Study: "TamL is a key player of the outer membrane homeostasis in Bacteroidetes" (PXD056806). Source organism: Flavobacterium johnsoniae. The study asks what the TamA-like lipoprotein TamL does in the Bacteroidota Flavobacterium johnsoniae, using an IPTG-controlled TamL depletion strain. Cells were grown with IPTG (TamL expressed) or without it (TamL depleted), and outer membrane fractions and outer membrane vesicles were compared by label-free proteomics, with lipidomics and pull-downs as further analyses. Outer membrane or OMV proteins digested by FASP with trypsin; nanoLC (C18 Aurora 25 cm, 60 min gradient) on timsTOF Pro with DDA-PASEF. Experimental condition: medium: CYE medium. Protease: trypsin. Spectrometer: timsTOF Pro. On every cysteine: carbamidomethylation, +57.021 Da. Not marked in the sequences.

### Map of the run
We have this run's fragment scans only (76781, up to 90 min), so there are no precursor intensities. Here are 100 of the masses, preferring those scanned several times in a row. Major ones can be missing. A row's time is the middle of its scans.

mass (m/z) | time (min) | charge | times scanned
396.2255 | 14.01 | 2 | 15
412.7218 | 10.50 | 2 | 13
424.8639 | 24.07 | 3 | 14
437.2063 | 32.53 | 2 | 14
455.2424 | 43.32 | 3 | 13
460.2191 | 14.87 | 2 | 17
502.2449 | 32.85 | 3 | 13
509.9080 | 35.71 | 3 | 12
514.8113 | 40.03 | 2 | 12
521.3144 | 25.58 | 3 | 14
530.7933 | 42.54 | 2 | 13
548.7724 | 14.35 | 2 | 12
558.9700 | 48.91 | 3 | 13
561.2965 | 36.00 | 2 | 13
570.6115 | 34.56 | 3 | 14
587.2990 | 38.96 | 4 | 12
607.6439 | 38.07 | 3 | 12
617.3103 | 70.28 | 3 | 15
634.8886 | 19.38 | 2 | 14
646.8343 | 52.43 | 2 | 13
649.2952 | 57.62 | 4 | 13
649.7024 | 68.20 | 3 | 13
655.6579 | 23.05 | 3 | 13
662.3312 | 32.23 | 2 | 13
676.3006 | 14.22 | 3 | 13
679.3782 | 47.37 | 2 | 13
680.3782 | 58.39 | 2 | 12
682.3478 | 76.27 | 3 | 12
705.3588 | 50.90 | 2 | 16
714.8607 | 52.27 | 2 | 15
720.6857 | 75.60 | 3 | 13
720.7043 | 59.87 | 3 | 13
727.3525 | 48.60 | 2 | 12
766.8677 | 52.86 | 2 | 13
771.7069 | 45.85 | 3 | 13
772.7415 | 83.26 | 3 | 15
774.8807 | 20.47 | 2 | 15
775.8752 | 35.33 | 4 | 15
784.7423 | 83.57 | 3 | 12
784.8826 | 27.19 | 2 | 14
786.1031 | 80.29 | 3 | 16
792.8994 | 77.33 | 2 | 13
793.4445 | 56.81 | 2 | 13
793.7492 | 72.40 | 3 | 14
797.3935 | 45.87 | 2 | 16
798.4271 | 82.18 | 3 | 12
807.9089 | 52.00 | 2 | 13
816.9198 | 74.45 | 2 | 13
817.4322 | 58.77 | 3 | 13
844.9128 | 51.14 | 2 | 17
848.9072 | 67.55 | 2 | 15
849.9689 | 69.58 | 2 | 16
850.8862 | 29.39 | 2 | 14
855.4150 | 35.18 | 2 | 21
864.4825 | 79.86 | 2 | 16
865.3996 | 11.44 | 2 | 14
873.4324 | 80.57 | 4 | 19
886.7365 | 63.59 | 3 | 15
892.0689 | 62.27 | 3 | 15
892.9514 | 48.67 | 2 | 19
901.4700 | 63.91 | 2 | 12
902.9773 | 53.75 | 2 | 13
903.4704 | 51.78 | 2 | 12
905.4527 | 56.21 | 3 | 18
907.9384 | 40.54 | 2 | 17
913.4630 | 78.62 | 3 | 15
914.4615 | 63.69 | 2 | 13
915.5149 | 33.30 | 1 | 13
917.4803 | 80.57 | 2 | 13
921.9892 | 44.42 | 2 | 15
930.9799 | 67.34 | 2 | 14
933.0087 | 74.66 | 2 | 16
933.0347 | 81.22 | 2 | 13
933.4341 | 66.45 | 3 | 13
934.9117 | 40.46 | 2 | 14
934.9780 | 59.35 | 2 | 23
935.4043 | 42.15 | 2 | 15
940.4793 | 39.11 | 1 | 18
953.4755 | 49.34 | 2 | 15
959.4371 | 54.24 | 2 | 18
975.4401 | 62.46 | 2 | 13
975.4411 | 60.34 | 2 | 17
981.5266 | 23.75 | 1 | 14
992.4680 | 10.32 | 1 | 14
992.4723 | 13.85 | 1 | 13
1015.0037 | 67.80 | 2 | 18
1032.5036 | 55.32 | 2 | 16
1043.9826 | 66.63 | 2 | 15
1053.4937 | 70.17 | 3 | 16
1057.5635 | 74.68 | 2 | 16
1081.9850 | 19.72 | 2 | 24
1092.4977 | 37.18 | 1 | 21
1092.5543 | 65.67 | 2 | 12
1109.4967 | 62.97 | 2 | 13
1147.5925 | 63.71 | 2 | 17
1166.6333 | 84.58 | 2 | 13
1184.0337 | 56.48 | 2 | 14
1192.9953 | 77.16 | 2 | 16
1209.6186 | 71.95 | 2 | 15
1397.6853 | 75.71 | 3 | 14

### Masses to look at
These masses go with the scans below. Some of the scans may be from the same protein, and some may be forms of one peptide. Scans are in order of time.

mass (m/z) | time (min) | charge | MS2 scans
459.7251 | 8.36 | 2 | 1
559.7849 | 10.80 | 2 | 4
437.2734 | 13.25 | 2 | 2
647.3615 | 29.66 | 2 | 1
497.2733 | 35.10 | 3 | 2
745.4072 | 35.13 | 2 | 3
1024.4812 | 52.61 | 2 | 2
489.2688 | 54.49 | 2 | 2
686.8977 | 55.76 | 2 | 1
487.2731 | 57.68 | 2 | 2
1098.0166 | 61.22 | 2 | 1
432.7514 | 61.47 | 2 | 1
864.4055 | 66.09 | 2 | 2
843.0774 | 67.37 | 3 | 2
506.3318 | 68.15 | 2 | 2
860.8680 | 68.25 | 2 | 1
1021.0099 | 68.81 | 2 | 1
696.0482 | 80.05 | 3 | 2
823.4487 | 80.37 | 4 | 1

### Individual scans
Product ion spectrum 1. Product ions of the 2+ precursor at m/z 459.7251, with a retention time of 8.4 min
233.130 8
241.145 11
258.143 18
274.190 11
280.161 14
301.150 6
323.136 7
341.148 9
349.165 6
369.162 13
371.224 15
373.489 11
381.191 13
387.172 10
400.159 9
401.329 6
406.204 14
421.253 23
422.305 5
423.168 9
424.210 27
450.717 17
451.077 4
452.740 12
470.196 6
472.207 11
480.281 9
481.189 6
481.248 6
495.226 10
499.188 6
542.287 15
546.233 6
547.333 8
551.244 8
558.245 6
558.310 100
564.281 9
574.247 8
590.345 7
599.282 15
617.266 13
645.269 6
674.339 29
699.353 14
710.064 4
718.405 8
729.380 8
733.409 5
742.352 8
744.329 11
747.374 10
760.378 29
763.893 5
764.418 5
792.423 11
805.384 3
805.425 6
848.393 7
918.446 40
Putative peptide: ASSDHFVR
Match confidence: 99%
Lower-ranked matches: -
Peak labels: {"y2 +VR": 274.190, "y3 +F": 421.253, "y4 +H": 558.310, "y6 +SD": 760.378, "y7++ +S": 424.210, "b6": 645.269, "b6++": 323.136, "b7 +V": 744.329, "y6-H2O": 742.352, "p-H2O++": 450.717, "p": 918.446}

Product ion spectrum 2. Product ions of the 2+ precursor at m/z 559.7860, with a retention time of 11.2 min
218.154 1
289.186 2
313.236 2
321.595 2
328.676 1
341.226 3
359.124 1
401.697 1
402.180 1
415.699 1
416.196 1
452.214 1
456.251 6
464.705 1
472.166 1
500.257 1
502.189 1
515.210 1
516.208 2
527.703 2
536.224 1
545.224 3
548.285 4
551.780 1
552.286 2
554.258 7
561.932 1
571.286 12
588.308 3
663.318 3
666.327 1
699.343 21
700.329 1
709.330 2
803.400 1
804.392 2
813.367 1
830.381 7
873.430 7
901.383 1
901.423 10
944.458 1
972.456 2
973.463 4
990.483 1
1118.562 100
Putative peptide: none found

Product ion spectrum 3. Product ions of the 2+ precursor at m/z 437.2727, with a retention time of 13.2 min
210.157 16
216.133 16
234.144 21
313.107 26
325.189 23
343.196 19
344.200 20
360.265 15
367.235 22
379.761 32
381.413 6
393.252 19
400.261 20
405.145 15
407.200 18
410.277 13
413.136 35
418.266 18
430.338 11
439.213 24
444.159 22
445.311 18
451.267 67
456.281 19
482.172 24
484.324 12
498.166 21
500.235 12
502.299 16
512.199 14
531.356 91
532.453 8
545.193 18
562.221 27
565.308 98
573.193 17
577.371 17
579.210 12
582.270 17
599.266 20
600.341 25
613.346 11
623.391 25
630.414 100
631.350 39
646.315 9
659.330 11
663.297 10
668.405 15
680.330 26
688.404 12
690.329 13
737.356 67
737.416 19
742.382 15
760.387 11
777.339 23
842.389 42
Putative peptide: DKVILASK
Match confidence: 95%
Lower-ranked matches: -
Peak labels: {"y2 +SK": 234.144, "y4 +LA": 418.266, "y5 +I": 531.356, "y6 +V": 630.414, "y7++ +K": 379.761, "b3 +DKV": 343.196, "b4 +I": 456.281, "y4-H2O": 400.261, "b3-H2O": 325.189, "a2": 216.133}

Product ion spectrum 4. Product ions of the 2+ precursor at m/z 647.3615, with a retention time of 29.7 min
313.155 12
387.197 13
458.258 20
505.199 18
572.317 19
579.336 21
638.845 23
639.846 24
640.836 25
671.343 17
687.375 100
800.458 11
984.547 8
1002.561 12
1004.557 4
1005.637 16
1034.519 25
Putative peptide: KYTTLPNTDIK
Match confidence: 45%
Lower-ranked matches: KYTTIPNTDIK (45%)
Peak labels (top candidate): {"y6": 687.375, "y7 +L": 800.458, "y9 +TT": 1002.561, "b9": 1034.519, "y4-H2O": 458.258, "y9-H2O": 984.547, "p-NH3++": 638.845}

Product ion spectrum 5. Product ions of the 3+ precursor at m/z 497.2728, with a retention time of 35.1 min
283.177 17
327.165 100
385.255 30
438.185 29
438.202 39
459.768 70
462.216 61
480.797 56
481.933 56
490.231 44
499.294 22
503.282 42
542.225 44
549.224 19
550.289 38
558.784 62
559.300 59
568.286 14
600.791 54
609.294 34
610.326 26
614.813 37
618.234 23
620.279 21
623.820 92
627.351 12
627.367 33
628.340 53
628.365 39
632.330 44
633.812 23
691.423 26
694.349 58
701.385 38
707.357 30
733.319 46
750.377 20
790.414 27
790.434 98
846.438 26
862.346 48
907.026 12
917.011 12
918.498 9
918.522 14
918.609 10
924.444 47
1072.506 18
Putative peptide: LLEESKYQNLPR
Match confidence: 99%
Lower-ranked matches: -
Peak labels: {"y3 +LPR": 385.255, "y4 +N": 499.294, "y5 +Q": 627.351, "y6 +Y": 790.414, "y7 +K": 918.522, "y7++": 459.768, "y8++ +S": 503.282, "y10++ +EE": 632.330, "y5-NH3": 610.326, "y9-H2O++": 558.784, "b7-NH3": 846.438}

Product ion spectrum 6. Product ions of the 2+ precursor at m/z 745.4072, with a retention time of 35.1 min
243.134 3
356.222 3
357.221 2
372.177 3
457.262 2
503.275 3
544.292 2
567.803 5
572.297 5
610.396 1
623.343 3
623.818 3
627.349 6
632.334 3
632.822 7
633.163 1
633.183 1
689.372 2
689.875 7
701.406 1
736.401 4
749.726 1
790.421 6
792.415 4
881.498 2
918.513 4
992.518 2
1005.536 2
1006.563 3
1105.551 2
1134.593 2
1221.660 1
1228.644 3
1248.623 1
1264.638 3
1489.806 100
Same neutral mass as scan 5, in a different charge state and at about the same time. The peaks in common include scan 5's y5, y6, y7 and y8++.
Putative peptide: LLEESKYQNLPR
Match confidence: 99%
Lower-ranked matches: -
Peak labels: {"y5": 627.349, "y6 +Y": 790.421, "y7 +K": 918.513, "y8 +S": 1005.536, "y8++": 503.275, "y9 +E": 1134.593, "y9++": 567.803, "b3 +LLE": 356.222, "b5 +ES": 572.297, "b9": 1105.551, "y10-NH3++": 623.818, "p-H2O++": 736.401, "p": 1489.806, "LEE internal": 372.177}

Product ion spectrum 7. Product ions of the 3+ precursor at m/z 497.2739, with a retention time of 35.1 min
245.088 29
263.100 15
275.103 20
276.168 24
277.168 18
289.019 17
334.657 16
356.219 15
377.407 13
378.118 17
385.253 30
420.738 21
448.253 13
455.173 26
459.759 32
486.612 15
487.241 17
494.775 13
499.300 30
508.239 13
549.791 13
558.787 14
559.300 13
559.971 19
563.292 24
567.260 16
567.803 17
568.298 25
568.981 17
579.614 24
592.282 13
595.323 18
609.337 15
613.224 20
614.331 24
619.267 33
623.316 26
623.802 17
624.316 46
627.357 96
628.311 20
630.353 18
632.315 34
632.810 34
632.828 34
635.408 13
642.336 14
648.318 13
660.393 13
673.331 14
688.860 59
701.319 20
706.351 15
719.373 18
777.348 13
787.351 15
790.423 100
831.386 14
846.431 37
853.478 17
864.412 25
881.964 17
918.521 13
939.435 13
Same neutral mass as scan 6, in a different charge state and at about the same time. Shared peaks include scan 6's b3, y5, y6, y7 and y9++.
Putative peptide: LLEESKYQNLPR
Match confidence: 99%
Lower-ranked matches: -
Peak labels: {"y3 +LPR": 385.253, "y4 +N": 499.300, "y5 +Q": 627.357, "y6 +Y": 790.423, "y7 +K": 918.521, "y7++": 459.759, "y9++ +ES": 567.803, "y10++ +E": 632.315, "y11++ +L": 688.860, "b3 +LLE": 356.219, "y9-H2O++": 558.787, "y10-H2O++": 623.316, "y10-NH3++": 623.802, "b7-NH3": 846.431, "ESKY internal": 508.239}

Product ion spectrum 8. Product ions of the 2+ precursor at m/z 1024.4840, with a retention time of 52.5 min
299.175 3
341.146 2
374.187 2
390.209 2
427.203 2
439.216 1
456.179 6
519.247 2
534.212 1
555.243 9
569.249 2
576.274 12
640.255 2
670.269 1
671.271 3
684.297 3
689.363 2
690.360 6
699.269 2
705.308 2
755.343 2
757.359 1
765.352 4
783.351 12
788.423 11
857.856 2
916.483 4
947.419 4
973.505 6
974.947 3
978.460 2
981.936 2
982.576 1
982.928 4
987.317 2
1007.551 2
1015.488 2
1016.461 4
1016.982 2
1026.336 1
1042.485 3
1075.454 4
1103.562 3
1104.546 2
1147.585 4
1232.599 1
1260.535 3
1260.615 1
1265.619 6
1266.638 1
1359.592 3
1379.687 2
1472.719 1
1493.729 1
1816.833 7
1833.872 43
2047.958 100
Putative peptide: VDPNEDIYEGQVIGENTR
Match confidence: 99%
Lower-ranked matches: -
Peak labels: {"y3 +NTR": 390.209, "y4 +E": 519.247, "y5 +G": 576.274, "y6 +I": 689.363, "y7 +V": 788.423, "y8 +Q": 916.483, "y9 +G": 973.505, "y11 +YE": 1265.619, "y13 +DI": 1493.729, "y16 +PNE": 1833.872, "y17++ +D": 974.947, "b5": 555.243, "b6 +D": 670.269, "b7 +I": 783.351, "b9 +YE": 1075.454, "b11 +GQ": 1260.535, "b12 +V": 1359.592, "y16-NH3": 1816.833, "b7-H2O": 765.352, "p-H2O++": 1015.488, "p": 2047.958, "PNE internal": 341.146}

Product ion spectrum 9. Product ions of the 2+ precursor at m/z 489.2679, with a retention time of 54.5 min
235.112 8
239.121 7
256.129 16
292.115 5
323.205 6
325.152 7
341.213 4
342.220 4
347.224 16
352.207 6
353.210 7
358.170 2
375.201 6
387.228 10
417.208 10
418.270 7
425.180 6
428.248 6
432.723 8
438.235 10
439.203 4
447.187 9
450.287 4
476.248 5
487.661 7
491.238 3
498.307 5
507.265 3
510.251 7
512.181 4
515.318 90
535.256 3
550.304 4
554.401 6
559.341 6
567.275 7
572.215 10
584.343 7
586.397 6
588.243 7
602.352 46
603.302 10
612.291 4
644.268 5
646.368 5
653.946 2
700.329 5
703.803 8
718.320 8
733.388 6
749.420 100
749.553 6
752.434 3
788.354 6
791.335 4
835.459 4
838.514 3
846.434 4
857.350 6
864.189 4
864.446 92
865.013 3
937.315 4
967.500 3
Putative peptide: LDFSPASIK
Match confidence: 99%
Lower-ranked matches: -
Peak labels: {"y3 +SIK": 347.224, "y4 +A": 418.270, "y5 +P": 515.318, "y6 +S": 602.352, "y7 +F": 749.420, "y8 +D": 864.446, "y8++": 432.723, "y6-H2O": 584.343, "y8-H2O": 846.434, "b3-H2O": 358.170, "b7-H2O": 700.329, "SPA internal": 256.129, "DFSP internal": 447.187}

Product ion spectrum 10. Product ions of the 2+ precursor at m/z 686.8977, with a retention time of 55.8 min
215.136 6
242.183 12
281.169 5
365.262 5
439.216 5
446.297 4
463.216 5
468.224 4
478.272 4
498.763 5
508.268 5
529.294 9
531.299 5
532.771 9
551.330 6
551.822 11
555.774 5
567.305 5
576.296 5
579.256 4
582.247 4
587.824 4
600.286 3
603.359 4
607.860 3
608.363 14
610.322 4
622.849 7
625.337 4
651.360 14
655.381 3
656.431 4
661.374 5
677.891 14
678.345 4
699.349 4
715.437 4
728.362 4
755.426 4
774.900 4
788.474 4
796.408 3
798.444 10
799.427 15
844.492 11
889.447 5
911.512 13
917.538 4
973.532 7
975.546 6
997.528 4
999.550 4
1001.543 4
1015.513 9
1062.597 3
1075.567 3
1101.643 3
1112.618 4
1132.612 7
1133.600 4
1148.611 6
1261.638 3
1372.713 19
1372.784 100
Putative peptide: GTLKEGMPISLVK
Match confidence: 99%
Lower-ranked matches: -
Peak labels: {"y4": 446.297, "y6 +PI": 656.431, "y8 +GM": 844.492, "y9 +E": 973.532, "y10 +K": 1101.643, "y11++ +L": 607.860, "b5": 529.294, "y9-H2O++": 478.272, "b7-H2O": 699.349, "b8-H2O": 796.408, "b10-H2O++": 498.763, "p-H2O++": 677.891, "p": 1372.784}

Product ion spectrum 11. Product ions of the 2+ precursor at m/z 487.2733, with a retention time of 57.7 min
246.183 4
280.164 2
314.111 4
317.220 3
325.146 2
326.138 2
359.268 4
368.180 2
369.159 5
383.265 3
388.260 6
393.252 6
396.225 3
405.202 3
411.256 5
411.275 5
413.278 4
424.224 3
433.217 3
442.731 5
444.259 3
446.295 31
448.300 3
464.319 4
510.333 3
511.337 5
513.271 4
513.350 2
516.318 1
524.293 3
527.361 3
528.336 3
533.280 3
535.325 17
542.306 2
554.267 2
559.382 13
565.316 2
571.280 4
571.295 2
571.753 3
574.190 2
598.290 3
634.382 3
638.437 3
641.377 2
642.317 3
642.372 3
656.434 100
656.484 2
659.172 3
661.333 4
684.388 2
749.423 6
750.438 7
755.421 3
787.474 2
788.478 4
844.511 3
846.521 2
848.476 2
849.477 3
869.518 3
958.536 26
Relative to scan 10, the neutral mass is about 399.25 Da lighter. Recurring here: scan 10's y4, y6 and y8.
Putative peptide: EGMPISLVK
Match confidence: 99%
Lower-ranked matches: -
Peak labels: {"y2 +VK": 246.183, "y3 +L": 359.268, "y4 +S": 446.295, "y5 +I": 559.382, "y6 +P": 656.434, "y7 +M": 787.474, "y8 +G": 844.511, "ISLV internal": 413.278}

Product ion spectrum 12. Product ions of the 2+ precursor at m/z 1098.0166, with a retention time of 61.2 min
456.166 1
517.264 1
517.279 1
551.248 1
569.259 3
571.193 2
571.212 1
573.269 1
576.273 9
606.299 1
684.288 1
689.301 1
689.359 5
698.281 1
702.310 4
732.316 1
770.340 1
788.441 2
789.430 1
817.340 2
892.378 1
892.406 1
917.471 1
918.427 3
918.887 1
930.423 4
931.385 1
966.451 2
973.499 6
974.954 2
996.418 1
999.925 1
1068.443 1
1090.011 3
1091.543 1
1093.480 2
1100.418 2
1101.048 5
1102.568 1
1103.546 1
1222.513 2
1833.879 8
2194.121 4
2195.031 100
Against scan 8, the neutral mass is about 147.07 Da heavier. Shared peaks include that scan's y5, y6, y7, y9, y16 and y17++. Shifted by that mass: that scan's b5 to 702.310 (b6 here), b6 to 817.340 (b7 here), b7 to 930.423 (b8 here), b9 to 1222.513 (b10 here).
Putative peptide: FVDPNEDIYEGQVIGENTR
Match confidence: 99%
Lower-ranked matches: -
Peak labels: {"y5": 576.273, "y6 +I": 689.359, "y7 +V": 788.441, "y9 +GQ": 973.499, "y10 +E": 1102.568, "y16": 1833.879, "y17++ +D": 974.954, "b5": 573.269, "b6 +E": 702.310, "b7 +D": 817.340, "b8 +I": 930.423, "b9 +Y": 1093.480, "b10 +E": 1222.513, "y17-NH3++": 966.451, "b6-H2O": 684.288, "p": 2195.031, "PNEDI internal": 569.259}

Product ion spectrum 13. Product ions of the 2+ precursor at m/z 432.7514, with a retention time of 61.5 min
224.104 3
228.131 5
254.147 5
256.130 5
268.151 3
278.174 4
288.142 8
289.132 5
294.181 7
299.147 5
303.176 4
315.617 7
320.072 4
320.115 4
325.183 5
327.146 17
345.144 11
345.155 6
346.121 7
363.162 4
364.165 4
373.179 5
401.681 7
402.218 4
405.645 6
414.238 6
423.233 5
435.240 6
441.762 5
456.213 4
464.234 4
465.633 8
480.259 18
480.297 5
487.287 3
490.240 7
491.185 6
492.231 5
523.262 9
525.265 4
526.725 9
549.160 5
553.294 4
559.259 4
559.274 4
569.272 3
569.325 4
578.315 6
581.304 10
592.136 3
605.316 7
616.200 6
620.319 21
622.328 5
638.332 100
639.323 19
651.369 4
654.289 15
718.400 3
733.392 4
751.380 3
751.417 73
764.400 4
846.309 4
Putative peptide: IIGTWFK
Match confidence: 99%
Lower-ranked matches: -
Peak labels: {"y2 +FK": 294.181, "y3 +W": 480.259, "y4 +T": 581.304, "y5 +G": 638.332, "y6 +I": 751.417, "b6": 718.400, "y5-H2O": 620.319, "y6-H2O": 733.392, "GTW-H2O internal": 327.146, "GTW internal": 345.155}

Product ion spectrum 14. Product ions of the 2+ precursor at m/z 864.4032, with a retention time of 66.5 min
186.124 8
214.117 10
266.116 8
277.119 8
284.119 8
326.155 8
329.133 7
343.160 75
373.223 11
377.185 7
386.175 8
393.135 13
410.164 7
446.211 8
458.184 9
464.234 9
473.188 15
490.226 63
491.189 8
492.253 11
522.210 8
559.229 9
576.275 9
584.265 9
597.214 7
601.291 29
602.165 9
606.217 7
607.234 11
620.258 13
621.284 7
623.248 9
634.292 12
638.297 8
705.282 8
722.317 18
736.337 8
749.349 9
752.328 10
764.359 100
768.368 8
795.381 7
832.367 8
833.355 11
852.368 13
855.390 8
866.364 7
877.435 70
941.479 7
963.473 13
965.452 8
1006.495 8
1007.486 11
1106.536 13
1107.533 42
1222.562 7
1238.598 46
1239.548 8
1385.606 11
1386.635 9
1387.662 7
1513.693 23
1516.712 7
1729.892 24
Putative peptide: no peptide assigned

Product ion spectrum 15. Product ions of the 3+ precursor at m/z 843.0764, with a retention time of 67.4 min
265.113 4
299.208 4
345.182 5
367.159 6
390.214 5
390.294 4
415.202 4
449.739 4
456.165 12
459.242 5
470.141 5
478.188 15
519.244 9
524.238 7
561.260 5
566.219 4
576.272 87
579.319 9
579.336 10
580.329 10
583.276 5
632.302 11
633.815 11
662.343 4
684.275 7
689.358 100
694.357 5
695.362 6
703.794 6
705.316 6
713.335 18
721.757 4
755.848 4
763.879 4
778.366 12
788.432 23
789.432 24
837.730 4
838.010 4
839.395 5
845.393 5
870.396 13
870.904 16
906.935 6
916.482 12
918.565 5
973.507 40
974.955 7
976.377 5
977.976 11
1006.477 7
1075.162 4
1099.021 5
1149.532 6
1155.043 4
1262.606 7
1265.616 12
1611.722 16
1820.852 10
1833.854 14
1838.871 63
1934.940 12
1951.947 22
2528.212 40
Compared with scan 12, this peptide measures about 332.19 Da heavier. The peaks in common include that scan's y5, y6, y7, y9, y16 and y17++. Moved by the same mass: that scan's b7 to 1149.532 (b10 here), b8 to 1262.606 (b11 here).
Putative peptide: GKFFVDPNEDIYEGQVIGENTR
Match confidence: 99%
Lower-ranked matches: -
Peak labels: {"y3 +NTR": 390.214, "y4 +E": 519.244, "y5 +G": 576.272, "y6 +I": 689.358, "y6++": 345.182, "y7 +V": 788.432, "y8 +Q": 916.482, "y9 +G": 973.507, "y11 +YE": 1265.616, "y16": 1833.854, "y17++ +D": 974.955, "b5": 579.336, "b6 +D": 694.357, "b10": 1149.532, "b11 +I": 1262.606, "b12++ +Y": 713.335, "b14 +EG": 1611.722, "b15++ +Q": 870.396, "b16 +V": 1838.871, "b17 +I": 1951.947, "y8-H2O++": 449.739, "b16-H2O": 1820.852, "b17-NH3": 1934.940, "y7 isotope": 789.432, "b15++ isotope": 870.904}

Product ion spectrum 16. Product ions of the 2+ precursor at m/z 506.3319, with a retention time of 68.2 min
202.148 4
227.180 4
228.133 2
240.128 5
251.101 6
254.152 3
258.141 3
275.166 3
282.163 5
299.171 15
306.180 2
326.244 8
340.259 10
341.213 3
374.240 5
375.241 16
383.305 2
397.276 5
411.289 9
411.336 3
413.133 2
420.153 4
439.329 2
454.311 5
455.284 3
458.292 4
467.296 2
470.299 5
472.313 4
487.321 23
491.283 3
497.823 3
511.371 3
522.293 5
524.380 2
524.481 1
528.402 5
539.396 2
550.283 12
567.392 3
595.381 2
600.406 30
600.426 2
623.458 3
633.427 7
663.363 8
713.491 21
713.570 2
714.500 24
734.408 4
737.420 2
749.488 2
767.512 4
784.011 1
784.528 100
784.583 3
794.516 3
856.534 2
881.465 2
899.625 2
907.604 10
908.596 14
Putative peptide: NLALILVQK
Match confidence: 99%
Lower-ranked matches: -
Peak labels: {"y3 +VQK": 374.240, "y4 +L": 487.321, "y5 +I": 600.406, "y6 +L": 713.491, "y7 +A": 784.528, "b2 +NL": 228.133, "b3 +A": 299.171, "y2-NH3": 258.141, "y4-NH3": 470.299, "p-NH3++": 497.823, "ILV internal": 326.244, "LIL internal": 340.259, "LILV internal": 439.329}

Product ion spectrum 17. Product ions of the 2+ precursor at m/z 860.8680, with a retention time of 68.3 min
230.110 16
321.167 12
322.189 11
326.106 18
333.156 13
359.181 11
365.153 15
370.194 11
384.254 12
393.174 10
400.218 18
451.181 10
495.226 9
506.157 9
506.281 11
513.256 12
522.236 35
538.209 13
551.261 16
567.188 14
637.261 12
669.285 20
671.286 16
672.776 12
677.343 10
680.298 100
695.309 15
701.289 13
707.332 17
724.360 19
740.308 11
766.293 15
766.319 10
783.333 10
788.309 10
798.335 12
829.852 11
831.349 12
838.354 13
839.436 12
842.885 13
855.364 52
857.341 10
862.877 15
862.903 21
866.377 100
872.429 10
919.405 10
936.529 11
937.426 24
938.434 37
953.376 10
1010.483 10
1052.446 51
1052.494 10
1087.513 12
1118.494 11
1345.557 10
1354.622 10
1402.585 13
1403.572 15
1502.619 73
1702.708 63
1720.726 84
Putative peptide: AFTGYEDAWEDNFR
Match confidence: 99%
Lower-ranked matches: -
Peak labels: {"y2 +FR": 322.189, "y4 +DN": 551.261, "y5 +E": 680.298, "y6 +W": 866.377, "y7 +A": 937.426, "y8 +D": 1052.446, "y10++ +YE": 672.776, "y11++ +G": 701.289, "y12 +T": 1502.619, "b6": 669.285, "b8 +DA": 855.364, "y7-H2O": 919.405, "b5-H2O": 522.236, "b7-H2O": 766.293, "p": 1720.726, "TGYE internal": 451.181}

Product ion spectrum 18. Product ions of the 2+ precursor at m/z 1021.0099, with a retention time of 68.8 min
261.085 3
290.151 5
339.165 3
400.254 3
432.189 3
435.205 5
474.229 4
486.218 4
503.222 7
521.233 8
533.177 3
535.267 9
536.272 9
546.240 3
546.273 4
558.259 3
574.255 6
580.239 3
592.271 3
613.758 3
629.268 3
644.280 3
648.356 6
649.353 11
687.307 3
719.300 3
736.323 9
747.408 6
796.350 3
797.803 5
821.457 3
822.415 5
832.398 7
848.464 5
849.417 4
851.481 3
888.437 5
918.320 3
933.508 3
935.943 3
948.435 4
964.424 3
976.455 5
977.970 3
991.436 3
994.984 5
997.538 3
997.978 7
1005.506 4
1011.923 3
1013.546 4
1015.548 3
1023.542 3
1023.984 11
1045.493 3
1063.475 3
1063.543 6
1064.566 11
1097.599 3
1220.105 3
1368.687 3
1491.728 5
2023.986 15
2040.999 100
Putative peptide: TFNASASGLENTTVLCISR
Match confidence: 99%
Lower-ranked matches: -
Peak labels: {"y4": 535.267, "y5 +L": 648.356, "y6 +V": 747.408, "y7 +T": 848.464, "y9 +NT": 1063.543, "b5": 521.233, "b6 +A": 592.271, "b8 +SG": 736.323, "b9 +L": 849.417, "y17-NH3++": 888.437, "b5-H2O": 503.222, "b6-H2O": 574.255, "b8-NH3": 719.300, "b9-NH3": 832.398, "p": 2040.999}

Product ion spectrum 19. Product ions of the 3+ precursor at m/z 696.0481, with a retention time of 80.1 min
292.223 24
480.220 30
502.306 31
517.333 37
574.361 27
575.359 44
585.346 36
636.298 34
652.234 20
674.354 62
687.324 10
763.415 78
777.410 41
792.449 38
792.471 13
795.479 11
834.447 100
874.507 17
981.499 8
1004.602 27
Putative peptide: HENVGLLAYSPLAFGVLTGK
Match confidence: 90%
Lower-ranked matches: -
Peak labels: {"y5": 517.333, "y6 +G": 574.361, "y8 +AF": 792.471, "b4": 480.220, "b7 +GLL": 763.415, "b8 +A": 834.447, "b13-H2O++": 674.354}

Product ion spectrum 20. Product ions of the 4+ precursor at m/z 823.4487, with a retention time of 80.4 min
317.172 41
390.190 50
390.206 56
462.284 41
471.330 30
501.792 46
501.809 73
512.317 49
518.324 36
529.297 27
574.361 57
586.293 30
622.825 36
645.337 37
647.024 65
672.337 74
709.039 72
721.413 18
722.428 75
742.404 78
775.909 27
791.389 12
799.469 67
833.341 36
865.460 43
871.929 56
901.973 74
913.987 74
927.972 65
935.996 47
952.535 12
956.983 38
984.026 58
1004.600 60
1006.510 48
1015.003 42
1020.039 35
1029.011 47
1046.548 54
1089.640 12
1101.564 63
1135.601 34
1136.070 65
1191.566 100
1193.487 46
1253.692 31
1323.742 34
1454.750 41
Putative peptide: LFEVNSAEVSKHEN(+0.98)VGLLAYSPLAFGVLTGK
Match confidence: 65%
Lower-ranked matches: LFEVNSAEVSKHENVGLLAYSPLAFGVLTGK isolated at M+1 (15%); LFEVN(+0.98)SAEVSKHENVGLLAYSPLAFGVLTGK (10%)
Peak labels (top candidate): {"y6": 574.361, "y10++": 501.809, "y11 +S": 1089.640, "y13 +AY": 1323.742, "b3 +LFE": 390.206, "b17++": 927.972, "b19++ +LA": 1020.039, "b20++ +Y": 1101.564, "b5-NH3": 586.293, "b6-H2O": 672.337, "b21-H2O++": 1136.070}

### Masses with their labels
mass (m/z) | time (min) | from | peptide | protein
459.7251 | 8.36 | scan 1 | ASSDHFVR | dTDP-glucose 4,6-dehydratase (A5FN32)
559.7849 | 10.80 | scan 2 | unassigned | -
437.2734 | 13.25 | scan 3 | DKVILASK | Protein tas (A5FLP8)
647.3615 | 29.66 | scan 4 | KYTTLPNTDIK (I or L uncertain) | Protein tas (A5FLP8)
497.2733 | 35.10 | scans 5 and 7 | LLEESKYQNLPR | Protein tas (A5FLP8)
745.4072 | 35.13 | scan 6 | LLEESKYQNLPR | Protein tas (A5FLP8)
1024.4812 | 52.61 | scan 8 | VDPNEDIYEGQVIGENTR | bipA
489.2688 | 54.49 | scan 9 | LDFSPASIK | Protein tas (A5FLP8)
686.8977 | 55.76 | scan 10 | GTLKEGMPISLVK | bipA
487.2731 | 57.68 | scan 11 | EGMPISLVK | bipA
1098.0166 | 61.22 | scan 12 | FVDPNEDIYEGQVIGENTR | bipA
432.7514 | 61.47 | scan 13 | IIGTWFK | Protein tas (A5FLP8)
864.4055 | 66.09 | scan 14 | unassigned | -
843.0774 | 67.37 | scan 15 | GKFFVDPNEDIYEGQVIGENTR | bipA
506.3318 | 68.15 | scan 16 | NLALILVQK | Tetratricopeptide TPR_2 repeat protein (A5FGQ1)
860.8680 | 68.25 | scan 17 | AFTGYEDAWEDNFR | Protein tas (A5FLP8)
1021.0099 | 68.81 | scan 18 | TFNASASGLENTTVLCISR | tpx
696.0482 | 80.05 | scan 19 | HENVGLLAYSPLAFGVLTGK | Protein tas (A5FLP8)
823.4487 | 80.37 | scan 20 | LFEVNSAEVSKHEN(+0.98)VGLLAYSPLAFGVLTGK (uncertain) | Protein tas (A5FLP8)

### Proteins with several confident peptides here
- Scans 3, 4, 5, 6, 7, 9, 13, 17, 19 and 20: 8 peptides of Protein tas (Fjoh_0830, A5FLP8). These scans cover residues 2-12, 68-74, 80-87, 102-110, 144-157, 188-199 and 213-243 of its 345 residues.
- Scans 8, 10, 11, 12 and 15: 5 peptides of Large ribosomal subunit assembly factor BipA (bipA, A0A1M5JGF5). These scans cover residues 227-239 and 504-525 of its 598 residues.